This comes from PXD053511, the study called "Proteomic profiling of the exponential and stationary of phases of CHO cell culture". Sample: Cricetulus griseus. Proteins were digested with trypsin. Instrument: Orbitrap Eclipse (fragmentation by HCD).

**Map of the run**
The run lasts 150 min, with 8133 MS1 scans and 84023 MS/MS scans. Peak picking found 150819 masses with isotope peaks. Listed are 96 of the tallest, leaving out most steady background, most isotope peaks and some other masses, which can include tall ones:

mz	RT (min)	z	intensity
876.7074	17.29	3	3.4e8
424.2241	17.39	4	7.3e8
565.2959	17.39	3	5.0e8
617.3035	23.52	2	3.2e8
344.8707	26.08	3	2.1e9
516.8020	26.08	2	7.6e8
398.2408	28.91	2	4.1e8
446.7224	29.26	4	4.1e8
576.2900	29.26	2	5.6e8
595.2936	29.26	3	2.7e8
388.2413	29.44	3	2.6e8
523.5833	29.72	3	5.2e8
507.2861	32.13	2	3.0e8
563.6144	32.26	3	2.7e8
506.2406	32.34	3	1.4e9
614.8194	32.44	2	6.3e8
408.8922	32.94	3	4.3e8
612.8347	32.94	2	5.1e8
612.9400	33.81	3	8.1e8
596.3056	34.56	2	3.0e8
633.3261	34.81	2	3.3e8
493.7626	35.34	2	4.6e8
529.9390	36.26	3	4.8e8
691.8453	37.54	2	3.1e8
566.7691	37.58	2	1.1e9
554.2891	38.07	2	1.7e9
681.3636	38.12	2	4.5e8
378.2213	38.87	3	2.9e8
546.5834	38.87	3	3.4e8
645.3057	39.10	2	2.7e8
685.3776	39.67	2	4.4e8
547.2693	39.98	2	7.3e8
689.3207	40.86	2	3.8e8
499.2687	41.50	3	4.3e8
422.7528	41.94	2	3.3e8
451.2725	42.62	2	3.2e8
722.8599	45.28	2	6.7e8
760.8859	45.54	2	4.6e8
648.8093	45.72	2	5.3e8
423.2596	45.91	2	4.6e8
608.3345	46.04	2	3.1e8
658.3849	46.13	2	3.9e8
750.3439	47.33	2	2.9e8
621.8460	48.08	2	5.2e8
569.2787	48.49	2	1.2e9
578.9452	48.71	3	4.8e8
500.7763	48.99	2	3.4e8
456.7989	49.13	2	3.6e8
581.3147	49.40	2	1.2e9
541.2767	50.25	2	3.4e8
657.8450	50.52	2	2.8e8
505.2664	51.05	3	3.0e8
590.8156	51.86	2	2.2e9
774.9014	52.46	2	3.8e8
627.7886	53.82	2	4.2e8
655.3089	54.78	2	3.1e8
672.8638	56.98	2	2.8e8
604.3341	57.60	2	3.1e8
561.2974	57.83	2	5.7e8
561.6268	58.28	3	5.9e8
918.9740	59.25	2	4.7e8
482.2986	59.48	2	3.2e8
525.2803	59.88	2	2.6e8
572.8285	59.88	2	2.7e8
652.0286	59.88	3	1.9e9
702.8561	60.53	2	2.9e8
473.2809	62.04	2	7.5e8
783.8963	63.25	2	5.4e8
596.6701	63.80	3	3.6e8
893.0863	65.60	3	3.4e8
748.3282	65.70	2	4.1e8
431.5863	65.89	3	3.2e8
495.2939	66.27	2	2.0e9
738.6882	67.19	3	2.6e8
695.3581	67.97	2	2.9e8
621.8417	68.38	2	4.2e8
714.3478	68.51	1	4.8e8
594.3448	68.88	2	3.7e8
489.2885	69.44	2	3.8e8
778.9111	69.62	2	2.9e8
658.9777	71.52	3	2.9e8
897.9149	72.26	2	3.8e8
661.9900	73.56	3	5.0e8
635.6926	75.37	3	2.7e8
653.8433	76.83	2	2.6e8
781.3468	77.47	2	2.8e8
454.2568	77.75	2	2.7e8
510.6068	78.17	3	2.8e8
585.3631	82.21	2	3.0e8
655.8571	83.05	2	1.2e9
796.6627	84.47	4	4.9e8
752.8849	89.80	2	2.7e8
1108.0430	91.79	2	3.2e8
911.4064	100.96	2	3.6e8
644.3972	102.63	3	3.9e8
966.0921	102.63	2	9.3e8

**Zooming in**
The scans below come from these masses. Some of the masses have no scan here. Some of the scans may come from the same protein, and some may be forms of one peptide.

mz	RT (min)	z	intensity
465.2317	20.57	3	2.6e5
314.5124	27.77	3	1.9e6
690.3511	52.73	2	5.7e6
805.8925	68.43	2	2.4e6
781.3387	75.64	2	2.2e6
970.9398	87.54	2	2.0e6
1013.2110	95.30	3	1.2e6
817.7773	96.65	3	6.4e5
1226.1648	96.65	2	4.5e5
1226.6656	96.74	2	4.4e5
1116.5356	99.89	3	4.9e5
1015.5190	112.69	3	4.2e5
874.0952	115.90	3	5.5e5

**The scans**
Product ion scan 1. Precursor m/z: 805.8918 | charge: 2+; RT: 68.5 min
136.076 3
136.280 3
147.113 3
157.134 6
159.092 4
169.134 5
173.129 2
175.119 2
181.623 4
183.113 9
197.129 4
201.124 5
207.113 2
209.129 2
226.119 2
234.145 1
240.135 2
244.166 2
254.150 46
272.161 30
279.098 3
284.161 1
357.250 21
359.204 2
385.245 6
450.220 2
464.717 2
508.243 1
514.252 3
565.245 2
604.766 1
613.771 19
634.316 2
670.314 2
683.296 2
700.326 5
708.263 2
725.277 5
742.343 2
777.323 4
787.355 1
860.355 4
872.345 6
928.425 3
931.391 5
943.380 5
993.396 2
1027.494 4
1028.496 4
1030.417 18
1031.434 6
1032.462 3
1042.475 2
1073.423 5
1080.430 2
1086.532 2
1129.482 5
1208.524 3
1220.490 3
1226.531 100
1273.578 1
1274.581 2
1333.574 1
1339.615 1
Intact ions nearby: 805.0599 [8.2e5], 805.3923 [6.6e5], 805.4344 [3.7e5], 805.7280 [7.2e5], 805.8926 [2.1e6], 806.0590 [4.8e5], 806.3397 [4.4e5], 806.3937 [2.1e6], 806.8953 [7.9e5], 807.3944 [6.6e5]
Proposed peptide: LSAIPVSAFC[Carbamidomethyl]DSESK
Probability: 99%
From: a variant or close relative of Kynurenine--oxoglutarate transaminase 3 (Kyat3, A0A9J7FAV6)
Explained peaks:
y1 147.113
int. PV-28 169.134
a2 173.129
b2-18 183.113
int. PV 197.129
b2 201.124
y2 234.145
a3 244.166
b3-18 254.150
b3 272.161
int. PVS 284.161
a4 357.250
b4 385.245
y4 450.220
y5 565.245
y11-18^2+ 604.766
y11^2+ 613.771
y12^2+ 670.314
y6 725.277
y7 872.345
y8 943.380
y9 1030.417
y10 1129.482
y11-18 1208.524
y11 1226.531
y12 1339.615

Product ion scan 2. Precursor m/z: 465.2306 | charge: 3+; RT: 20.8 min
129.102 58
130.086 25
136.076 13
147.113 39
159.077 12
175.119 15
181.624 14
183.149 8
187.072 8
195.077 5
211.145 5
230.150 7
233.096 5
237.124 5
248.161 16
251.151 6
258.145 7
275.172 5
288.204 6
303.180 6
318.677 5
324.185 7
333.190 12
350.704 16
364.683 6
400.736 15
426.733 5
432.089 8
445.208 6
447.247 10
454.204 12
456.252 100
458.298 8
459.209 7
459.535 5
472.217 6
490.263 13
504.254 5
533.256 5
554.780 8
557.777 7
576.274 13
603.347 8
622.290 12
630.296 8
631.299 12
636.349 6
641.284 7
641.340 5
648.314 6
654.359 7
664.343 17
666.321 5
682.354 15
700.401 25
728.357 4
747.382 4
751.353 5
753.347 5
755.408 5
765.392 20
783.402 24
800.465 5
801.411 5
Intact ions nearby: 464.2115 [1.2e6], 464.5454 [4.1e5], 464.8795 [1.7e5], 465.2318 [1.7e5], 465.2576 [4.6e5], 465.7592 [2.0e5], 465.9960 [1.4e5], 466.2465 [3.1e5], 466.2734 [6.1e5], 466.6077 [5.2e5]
Proposed peptide: ENHLTAPSGPDQK
Probability: 90%
From: Cobl-like 1 (A0A8C2LUC7)
Explained peaks:
y1-18 129.102
y1-17 130.086
y1 147.113
y2-17 258.145
y2 275.172
y7^2+ 364.683
b9-18^2+ 445.208
y6 631.299
b6-18 648.314
b6 666.321
y7 728.357

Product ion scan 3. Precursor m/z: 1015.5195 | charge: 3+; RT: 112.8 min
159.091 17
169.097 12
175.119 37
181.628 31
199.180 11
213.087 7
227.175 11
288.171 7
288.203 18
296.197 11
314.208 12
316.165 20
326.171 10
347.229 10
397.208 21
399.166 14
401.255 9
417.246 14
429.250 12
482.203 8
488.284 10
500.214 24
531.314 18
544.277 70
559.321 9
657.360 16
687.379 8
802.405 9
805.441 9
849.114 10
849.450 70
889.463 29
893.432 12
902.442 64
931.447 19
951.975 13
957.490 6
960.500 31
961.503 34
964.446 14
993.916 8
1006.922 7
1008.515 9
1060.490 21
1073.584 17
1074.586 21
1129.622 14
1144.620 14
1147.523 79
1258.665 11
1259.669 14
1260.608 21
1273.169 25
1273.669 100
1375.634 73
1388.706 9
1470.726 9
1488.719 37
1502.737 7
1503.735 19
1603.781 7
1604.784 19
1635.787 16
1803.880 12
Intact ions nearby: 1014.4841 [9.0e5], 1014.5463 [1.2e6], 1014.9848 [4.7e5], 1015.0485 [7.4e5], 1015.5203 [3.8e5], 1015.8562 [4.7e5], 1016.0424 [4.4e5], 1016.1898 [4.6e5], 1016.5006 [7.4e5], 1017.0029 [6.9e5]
Proposed peptide: DPWTPPEQILSPLSEWTHSAQLPSLSK
Probability: 60%
From: Cobl-like 1 (A0A8C2LUC7), if the peptide is right
Explained peaks:
immonium W 159.091
b2 213.087
y3 347.229
b3 399.166
b4-18 482.203
b4 500.214
y5 531.314
y23^2+ 1273.169
Another precursor seems to contribute: LISLTDENALAGNEELTVK, charge 2, m/z 1015.54; its peaks: b2 227.175, b3 314.208, y8 889.463, b9 957.490, y9 960.500, y10 1073.584, y11 1144.620, y12 1258.665, y14 1502.737, y15 1603.781

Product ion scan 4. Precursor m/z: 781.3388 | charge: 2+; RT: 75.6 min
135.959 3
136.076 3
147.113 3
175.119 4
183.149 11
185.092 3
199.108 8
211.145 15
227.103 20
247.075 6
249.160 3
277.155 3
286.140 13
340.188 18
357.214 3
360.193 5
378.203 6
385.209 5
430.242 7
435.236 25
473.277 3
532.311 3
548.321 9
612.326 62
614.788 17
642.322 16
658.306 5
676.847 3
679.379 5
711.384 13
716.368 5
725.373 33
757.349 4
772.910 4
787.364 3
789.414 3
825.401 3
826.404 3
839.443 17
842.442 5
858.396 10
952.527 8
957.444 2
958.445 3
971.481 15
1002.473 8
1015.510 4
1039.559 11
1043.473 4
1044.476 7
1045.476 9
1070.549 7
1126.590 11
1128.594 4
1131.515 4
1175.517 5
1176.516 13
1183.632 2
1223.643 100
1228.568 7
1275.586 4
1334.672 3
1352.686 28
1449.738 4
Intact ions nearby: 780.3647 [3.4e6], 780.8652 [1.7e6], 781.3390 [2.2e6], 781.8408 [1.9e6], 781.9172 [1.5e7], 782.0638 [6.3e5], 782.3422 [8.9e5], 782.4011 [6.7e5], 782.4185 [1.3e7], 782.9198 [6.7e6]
Proposed peptide: MDSPEC[Carbamidomethyl]YFNSLAK
Probability: 90%
From: Kynurenine--oxoglutarate transaminase 3 (Kyat3, A0A9J7FAV6)
Explained peaks:
immonium Y 136.076
y1 147.113
b2 247.075
y5 532.311
y10^2+ 614.788
y11^2+ 658.306
y6 679.379
y7 842.442
y8 1002.473
y9 1131.515
y10 1228.568
Another precursor seems to contribute: LPEPSSLQYLPYR, charge 2, m/z 781.92; its peaks: y1 175.119, b2 211.145, b3 340.188, y3 435.236, y4 548.321, y5 711.384, y6 839.443, y7 952.527, b9 1015.510, y8 1039.559, y9 1126.590, b10 1128.594, y10 1223.643, y11 1352.686, y12 1449.738

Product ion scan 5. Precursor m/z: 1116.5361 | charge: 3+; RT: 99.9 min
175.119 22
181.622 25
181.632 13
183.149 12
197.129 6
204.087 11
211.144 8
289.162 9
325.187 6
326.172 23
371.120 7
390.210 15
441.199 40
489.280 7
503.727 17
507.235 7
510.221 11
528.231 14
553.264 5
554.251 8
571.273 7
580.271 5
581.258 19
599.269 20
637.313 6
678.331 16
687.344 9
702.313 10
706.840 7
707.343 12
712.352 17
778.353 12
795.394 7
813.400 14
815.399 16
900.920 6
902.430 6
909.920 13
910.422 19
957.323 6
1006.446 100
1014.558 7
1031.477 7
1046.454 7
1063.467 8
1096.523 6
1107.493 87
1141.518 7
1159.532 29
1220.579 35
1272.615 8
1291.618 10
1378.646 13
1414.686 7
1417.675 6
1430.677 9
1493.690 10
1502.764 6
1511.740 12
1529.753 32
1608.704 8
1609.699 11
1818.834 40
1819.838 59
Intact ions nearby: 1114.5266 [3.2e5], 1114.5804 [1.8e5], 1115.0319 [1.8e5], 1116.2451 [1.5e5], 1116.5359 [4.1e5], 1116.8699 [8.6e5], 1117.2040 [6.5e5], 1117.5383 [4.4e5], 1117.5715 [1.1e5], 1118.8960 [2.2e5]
Proposed peptide: LPGTMSVESEQLTGVPLDDSAITPMC[Carbamidomethyl]EVTGGR
Probability: 99%
From: Integrator complex subunit 6 (Ints6, A0A8C2MCE7)
Explained peaks:
y1 175.119
a2 183.149
int. VP 197.129
b2 211.144
y3 289.162
int. PLD 326.172
y4 390.210
int. PLDD 441.199
y5 489.280
y9^2+ 503.727
int. PLDDS 528.231
y10^2+ 554.251
int. PLDDSA 599.269
y12-18^2+ 637.313
y7 778.353
b8 815.399
y17-18^2+ 900.920
b9 902.430
y17^2+ 909.920
y17^2+ isotope 910.422
y9 1006.446
b10 1031.477
y10 1107.493
b11-18 1141.518
b11 1159.532
y11 1220.579
b12 1272.615
y12 1291.618
y13 1378.646
b14 1430.677
b15-18 1511.740
b15 1529.753
y15 1608.704
y15 isotope 1609.699
y17 1818.834
y17 isotope 1819.838

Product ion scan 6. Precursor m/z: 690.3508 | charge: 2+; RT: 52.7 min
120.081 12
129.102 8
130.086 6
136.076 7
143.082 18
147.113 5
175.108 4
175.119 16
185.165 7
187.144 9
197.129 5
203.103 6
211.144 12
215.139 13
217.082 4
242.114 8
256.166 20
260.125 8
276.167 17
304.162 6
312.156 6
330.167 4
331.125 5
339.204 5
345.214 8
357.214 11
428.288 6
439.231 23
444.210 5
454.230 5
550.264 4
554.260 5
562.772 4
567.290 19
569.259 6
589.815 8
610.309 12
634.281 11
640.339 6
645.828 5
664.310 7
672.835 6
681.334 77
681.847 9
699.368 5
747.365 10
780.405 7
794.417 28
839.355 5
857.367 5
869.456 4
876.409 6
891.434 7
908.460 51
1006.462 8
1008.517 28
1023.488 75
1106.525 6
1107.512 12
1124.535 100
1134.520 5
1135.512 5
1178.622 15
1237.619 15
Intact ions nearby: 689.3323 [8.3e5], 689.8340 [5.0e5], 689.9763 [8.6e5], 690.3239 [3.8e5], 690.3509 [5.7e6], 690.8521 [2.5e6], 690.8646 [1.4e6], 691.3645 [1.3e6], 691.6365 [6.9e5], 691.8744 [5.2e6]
Proposed peptide: AALTDNLNQYTR
Probability: 99%
From: Kynurenine--oxoglutarate transaminase 3 (Kyat3, A0A9J7FAV6)
Explained peaks:
immonium Y 136.076
b2 143.082
y1 175.119
int. LT-28 187.144
int. LT-18 197.129
int. LT 215.139
int. TD 217.082
b3 256.166
y2 276.167
int. LTD-18 312.156
int. LTD 330.167
int. TDN 331.125
b4-18 339.204
b4 357.214
y3 439.231
int. LTDN 444.210
b5-18 454.230
y4-17 550.264
y9-17^2+ 554.260
y9^2+ 562.772
y4 567.290
b6-17 569.259
y10-18^2+ 610.309
y11-18^2+ 645.828
y5-17 664.310
y5 681.334
b7 699.368
y6 794.417
y7-17 891.434
y7 908.460
y8-17 1006.462
y8 1023.488
y9-18 1106.525
y9-17 1107.512
y9 1124.535
y10 1237.619
Another precursor seems to contribute: TTGIVETHFTFK, charge 2, m/z 690.86; its peaks: y1 147.113, b2 203.103, b3 260.125, y6 780.405, y8 1008.517, y10 1178.622

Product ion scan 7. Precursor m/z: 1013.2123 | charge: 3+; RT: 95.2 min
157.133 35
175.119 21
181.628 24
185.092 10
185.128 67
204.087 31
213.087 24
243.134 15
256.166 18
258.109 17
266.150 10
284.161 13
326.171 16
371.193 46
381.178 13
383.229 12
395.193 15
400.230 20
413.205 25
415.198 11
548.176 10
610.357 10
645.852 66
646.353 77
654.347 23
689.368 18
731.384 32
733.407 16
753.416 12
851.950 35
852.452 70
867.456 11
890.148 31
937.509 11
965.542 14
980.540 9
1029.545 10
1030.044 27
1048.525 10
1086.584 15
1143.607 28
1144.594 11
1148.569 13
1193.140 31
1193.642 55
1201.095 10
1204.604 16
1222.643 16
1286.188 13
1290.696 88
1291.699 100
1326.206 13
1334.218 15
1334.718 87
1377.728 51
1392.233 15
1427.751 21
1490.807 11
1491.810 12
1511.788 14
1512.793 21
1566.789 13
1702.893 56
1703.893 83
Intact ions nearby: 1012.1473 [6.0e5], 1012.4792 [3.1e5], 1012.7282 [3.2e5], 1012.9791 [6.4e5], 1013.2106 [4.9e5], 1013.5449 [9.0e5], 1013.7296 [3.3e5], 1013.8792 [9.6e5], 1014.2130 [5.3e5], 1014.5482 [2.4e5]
Proposed peptide: LAADPSVVNLGQGLPDISPPTYVKEELSK
Probability: 99%
From: Kynurenine--oxoglutarate transaminase 3 (Kyat3, A0A9J7FAV6)
Explained peaks:
a2 157.133
b2 185.128
b3 256.166
int. AAD 258.109
int. PSV-18 266.150
int. PSV 284.161
int. LPD 326.171
b4 371.193
int. PSVV 383.229
int. PDIS 413.205
int. PSVVNL 610.357
y11^2+ 645.852
y11^2+ isotope 646.353
b7 654.347
y12^2+ 689.368
y6 733.407
b8 753.416
y15^2+ 851.950
y15^2+ isotope 852.452
b9 867.456
b10 980.540
y19^2+ 1029.545
y10 1193.642
b13 1222.643
y11 1290.696
y11 isotope 1291.699
y25^2+ 1334.218
y12 1377.728
y13 1490.807
y13 isotope 1491.810
y15 1702.893
y15 isotope 1703.893

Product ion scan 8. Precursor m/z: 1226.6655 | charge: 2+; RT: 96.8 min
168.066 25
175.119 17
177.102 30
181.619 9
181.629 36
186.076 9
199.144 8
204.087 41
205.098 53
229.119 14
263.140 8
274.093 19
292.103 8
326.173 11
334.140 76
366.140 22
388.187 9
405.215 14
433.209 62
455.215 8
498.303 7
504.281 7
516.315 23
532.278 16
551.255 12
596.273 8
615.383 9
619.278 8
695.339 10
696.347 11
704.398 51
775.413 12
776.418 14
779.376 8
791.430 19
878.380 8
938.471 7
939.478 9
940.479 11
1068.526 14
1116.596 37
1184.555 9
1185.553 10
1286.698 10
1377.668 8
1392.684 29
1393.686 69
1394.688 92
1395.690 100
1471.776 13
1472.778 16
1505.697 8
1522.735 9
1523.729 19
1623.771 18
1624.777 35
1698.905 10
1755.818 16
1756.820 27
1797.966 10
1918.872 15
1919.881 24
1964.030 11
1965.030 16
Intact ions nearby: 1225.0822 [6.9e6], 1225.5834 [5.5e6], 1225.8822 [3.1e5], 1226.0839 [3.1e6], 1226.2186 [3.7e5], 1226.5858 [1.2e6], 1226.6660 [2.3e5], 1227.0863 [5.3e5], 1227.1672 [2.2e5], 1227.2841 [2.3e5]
Proposed peptide: LAADPSVVNLGQGLPDISPPTYVK as its M+1 isotope
Probability: 90%
From: Kynurenine--oxoglutarate transaminase 3 (Kyat3, A0A9J7FAV6)
Explained peaks:
y6 704.398
y7 791.430
y10 1116.596
y12 1286.698
y14 1471.776
y14 isotope 1472.778
y16 1698.905
y17 1797.966

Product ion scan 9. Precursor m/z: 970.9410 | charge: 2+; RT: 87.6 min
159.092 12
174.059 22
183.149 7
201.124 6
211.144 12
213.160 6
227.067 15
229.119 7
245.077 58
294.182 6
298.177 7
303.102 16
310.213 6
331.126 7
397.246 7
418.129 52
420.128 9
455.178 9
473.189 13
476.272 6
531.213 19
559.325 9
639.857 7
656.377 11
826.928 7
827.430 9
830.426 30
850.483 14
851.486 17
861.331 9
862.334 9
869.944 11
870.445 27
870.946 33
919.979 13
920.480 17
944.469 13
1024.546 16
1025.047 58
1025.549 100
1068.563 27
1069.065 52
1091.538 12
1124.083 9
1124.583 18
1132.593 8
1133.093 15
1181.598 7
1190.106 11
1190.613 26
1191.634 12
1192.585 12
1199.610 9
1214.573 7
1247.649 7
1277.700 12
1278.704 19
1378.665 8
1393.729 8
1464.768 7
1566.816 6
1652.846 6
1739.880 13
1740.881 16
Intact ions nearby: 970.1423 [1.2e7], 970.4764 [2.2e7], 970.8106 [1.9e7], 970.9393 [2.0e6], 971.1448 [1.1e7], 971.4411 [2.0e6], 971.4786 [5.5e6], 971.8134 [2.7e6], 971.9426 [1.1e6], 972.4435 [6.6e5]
Proposed peptide: WSSSDWTFNPQELESK
Probability: 90%
From: Kynurenine--oxoglutarate transaminase 3 (Kyat3, A0A9J7FAV6)
Explained peaks:
immonium W 159.092
y4 476.272
y7 830.426
y8 944.469
y9 1091.538
y10 1192.585
y11 1378.665

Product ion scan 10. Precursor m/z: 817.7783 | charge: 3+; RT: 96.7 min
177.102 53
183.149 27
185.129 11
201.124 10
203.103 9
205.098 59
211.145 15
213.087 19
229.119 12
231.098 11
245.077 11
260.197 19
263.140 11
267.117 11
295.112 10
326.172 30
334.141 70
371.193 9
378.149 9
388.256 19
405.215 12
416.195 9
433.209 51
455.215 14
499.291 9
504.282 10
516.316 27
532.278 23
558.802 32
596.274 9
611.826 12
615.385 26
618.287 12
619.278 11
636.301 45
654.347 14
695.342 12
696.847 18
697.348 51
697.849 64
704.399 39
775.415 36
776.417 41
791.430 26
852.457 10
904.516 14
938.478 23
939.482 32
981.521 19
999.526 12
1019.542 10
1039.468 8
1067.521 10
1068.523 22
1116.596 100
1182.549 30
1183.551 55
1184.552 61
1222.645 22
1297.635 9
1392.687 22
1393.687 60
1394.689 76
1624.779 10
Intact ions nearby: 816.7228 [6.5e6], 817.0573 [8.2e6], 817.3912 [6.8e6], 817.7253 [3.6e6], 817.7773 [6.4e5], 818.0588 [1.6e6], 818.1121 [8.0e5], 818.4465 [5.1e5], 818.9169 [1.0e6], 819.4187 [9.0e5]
Relative to scan 7, this peptide measures about 586.30 Da lighter. Recurring here: that scan's b2, b4, b7 and b13. Moved by the same mass, divided by the ion's charge: scan 7's y11 to 704.399 (y6 here), y12 to 791.430 (y7 here), y13 to 904.516 (y8 here), y15 to 1116.596 (y10 here), y15^2+ to 558.802 (y10^2+ here).
Proposed peptide: LAADPSVVNLGQGLPDISPPTYVK
Probability: 90%
From: Kynurenine--oxoglutarate transaminase 3 (Kyat3, A0A9J7FAV6)
Explained peaks:
b2 185.129
b4 371.193
y10^2+ 558.802
b7 654.347
y6 704.399
y7 791.430
y8 904.516
y9 1019.542
y10 1116.596
b13 1222.645
Another precursor seems to contribute: GFEVVYMTEPIDEYC[Carbamidomethyl]VQQLK, charge 3, m/z 816.72; its peaks: b2 205.098, y2 260.197, b3 334.141, y3 388.256, b4 433.209, y4 516.316, b5 532.278, y5 615.385, b6 695.342, y6 775.415, y7 938.478, y8 1067.521, y9 1182.549, y11 1392.687

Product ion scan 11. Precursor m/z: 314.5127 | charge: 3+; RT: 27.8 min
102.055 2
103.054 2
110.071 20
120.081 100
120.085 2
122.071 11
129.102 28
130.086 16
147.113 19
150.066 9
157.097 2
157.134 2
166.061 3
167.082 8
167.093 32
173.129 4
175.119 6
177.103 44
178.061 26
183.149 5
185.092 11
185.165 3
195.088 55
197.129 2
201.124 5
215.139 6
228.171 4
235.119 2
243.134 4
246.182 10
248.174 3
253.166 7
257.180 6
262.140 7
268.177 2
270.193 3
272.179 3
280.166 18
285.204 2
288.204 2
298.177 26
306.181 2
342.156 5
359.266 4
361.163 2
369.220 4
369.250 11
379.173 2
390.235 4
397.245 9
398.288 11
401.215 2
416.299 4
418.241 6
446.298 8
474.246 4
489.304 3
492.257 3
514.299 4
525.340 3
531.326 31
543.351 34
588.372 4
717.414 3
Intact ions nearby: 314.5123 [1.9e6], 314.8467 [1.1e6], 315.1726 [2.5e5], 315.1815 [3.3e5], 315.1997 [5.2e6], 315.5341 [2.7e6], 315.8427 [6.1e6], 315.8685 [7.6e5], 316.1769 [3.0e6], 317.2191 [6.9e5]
Proposed peptide: GFGHPSLVK
Probability: 99%
From: Kynurenine--oxoglutarate transaminase 3 (Kyat3, A0A9J7FAV6)
Explained peaks:
immonium H 110.071
immonium F 120.081
y1-18 129.102
y1-17 130.086
y1 147.113
a2 177.103
y4-17^2+ 215.139
y2-18 228.171
y2 246.182
y5^2+ 272.179
int. PSL-18 280.166
int. PSL 298.177
int. FGH 342.156
y3 359.266
y7^2+ 369.220
int. GHPS 379.173
int. PSLV 397.245
y4 446.298
y5-18 525.340
y5 543.351
Another precursor seems to contribute: ILEVVKDK, charge 3, m/z 315.20; its peaks: y2 262.140, y3 390.235, y4 489.304, y5 588.372, y6 717.414

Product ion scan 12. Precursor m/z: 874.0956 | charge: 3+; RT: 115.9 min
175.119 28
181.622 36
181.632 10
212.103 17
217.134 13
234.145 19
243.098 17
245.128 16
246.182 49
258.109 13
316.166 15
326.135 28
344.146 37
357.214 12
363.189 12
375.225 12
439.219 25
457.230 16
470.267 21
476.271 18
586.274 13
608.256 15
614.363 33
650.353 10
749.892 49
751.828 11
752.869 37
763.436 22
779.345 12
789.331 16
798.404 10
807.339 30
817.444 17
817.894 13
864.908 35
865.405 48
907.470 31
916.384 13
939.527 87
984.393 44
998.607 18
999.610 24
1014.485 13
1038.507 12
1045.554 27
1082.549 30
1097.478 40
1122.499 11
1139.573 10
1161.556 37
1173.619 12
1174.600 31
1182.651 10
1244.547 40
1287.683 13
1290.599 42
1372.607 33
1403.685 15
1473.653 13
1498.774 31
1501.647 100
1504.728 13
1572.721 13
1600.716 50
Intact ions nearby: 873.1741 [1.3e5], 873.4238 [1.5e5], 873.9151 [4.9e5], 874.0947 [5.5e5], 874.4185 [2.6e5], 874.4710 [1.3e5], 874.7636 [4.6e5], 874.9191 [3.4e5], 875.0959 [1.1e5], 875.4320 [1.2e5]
Proposed peptide: MTMDTGGIPFAPNLEDINNILESK
Probability: 90%
From: Cobl-like 1 (A0A8C2LUC7)
Explained peaks:
y2 234.145
y3 363.189
y4 476.271
y13^2+ 749.892
a8 779.345
b8-18 789.331
b8 807.339
y7 817.444
y16^2+ 907.470
y9 1045.554
b11 1122.499
y10 1174.600
y11 1287.683
y13 1498.774
Another precursor seems to contribute: GGGEELAQLAGVPFLGSVPLDPQLTR, charge 3, m/z 874.47; its peaks: y1 175.119, y5 614.363, y8 939.527, b12 1082.549, y11 1182.651

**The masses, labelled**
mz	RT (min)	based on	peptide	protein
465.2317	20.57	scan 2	ENHLTAPSGPDQK	Cobl-like 1 (A0A8C2LUC7)
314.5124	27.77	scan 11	GFGHPSLVK	Kyat3
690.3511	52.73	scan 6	AALTDNLNQYTR	Kyat3
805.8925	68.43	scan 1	LSAIPVSAFC[Carbamidomethyl]DSESK	a variant or close relative of Kyat3
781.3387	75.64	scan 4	MDSPEC[Carbamidomethyl]YFNSLAK	Kyat3
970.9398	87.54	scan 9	WSSSDWTFNPQELESK	Kyat3
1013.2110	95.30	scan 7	LAADPSVVNLGQGLPDISPPTYVKEELSK	Kyat3
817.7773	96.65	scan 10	LAADPSVVNLGQGLPDISPPTYVK	Kyat3
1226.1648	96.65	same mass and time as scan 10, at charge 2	LAADPSVVNLGQGLPDISPPTYVK	Kyat3
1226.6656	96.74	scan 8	LAADPSVVNLGQGLPDISPPTYVK as its M+1 isotope	Kyat3
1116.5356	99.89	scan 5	LPGTMSVESEQLTGVPLDDSAITPMC[Carbamidomethyl]EVTGGR	Ints6
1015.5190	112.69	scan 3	DPWTPPEQILSPLSEWTHSAQLPSLSK (uncertain)	Cobl-like 1 (A0A8C2LUC7), if the peptide is right
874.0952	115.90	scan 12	MTMDTGGIPFAPNLEDINNILESK	Cobl-like 1 (A0A8C2LUC7)

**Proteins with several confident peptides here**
- Scans 1, 4, 6, 7, 8, 9, 10 and 11: 7 peptides of Kynurenine--oxoglutarate transaminase 3 (Kyat3, A0A9J7FAV6) or of its close relatives.
- Scans 2 and 12: 2 peptides of Cobl-like 1 (A0A8C2LUC7). These scans cover residues 627-639 and 877-900 of its 1243 residues. Scan 3 may belong here too.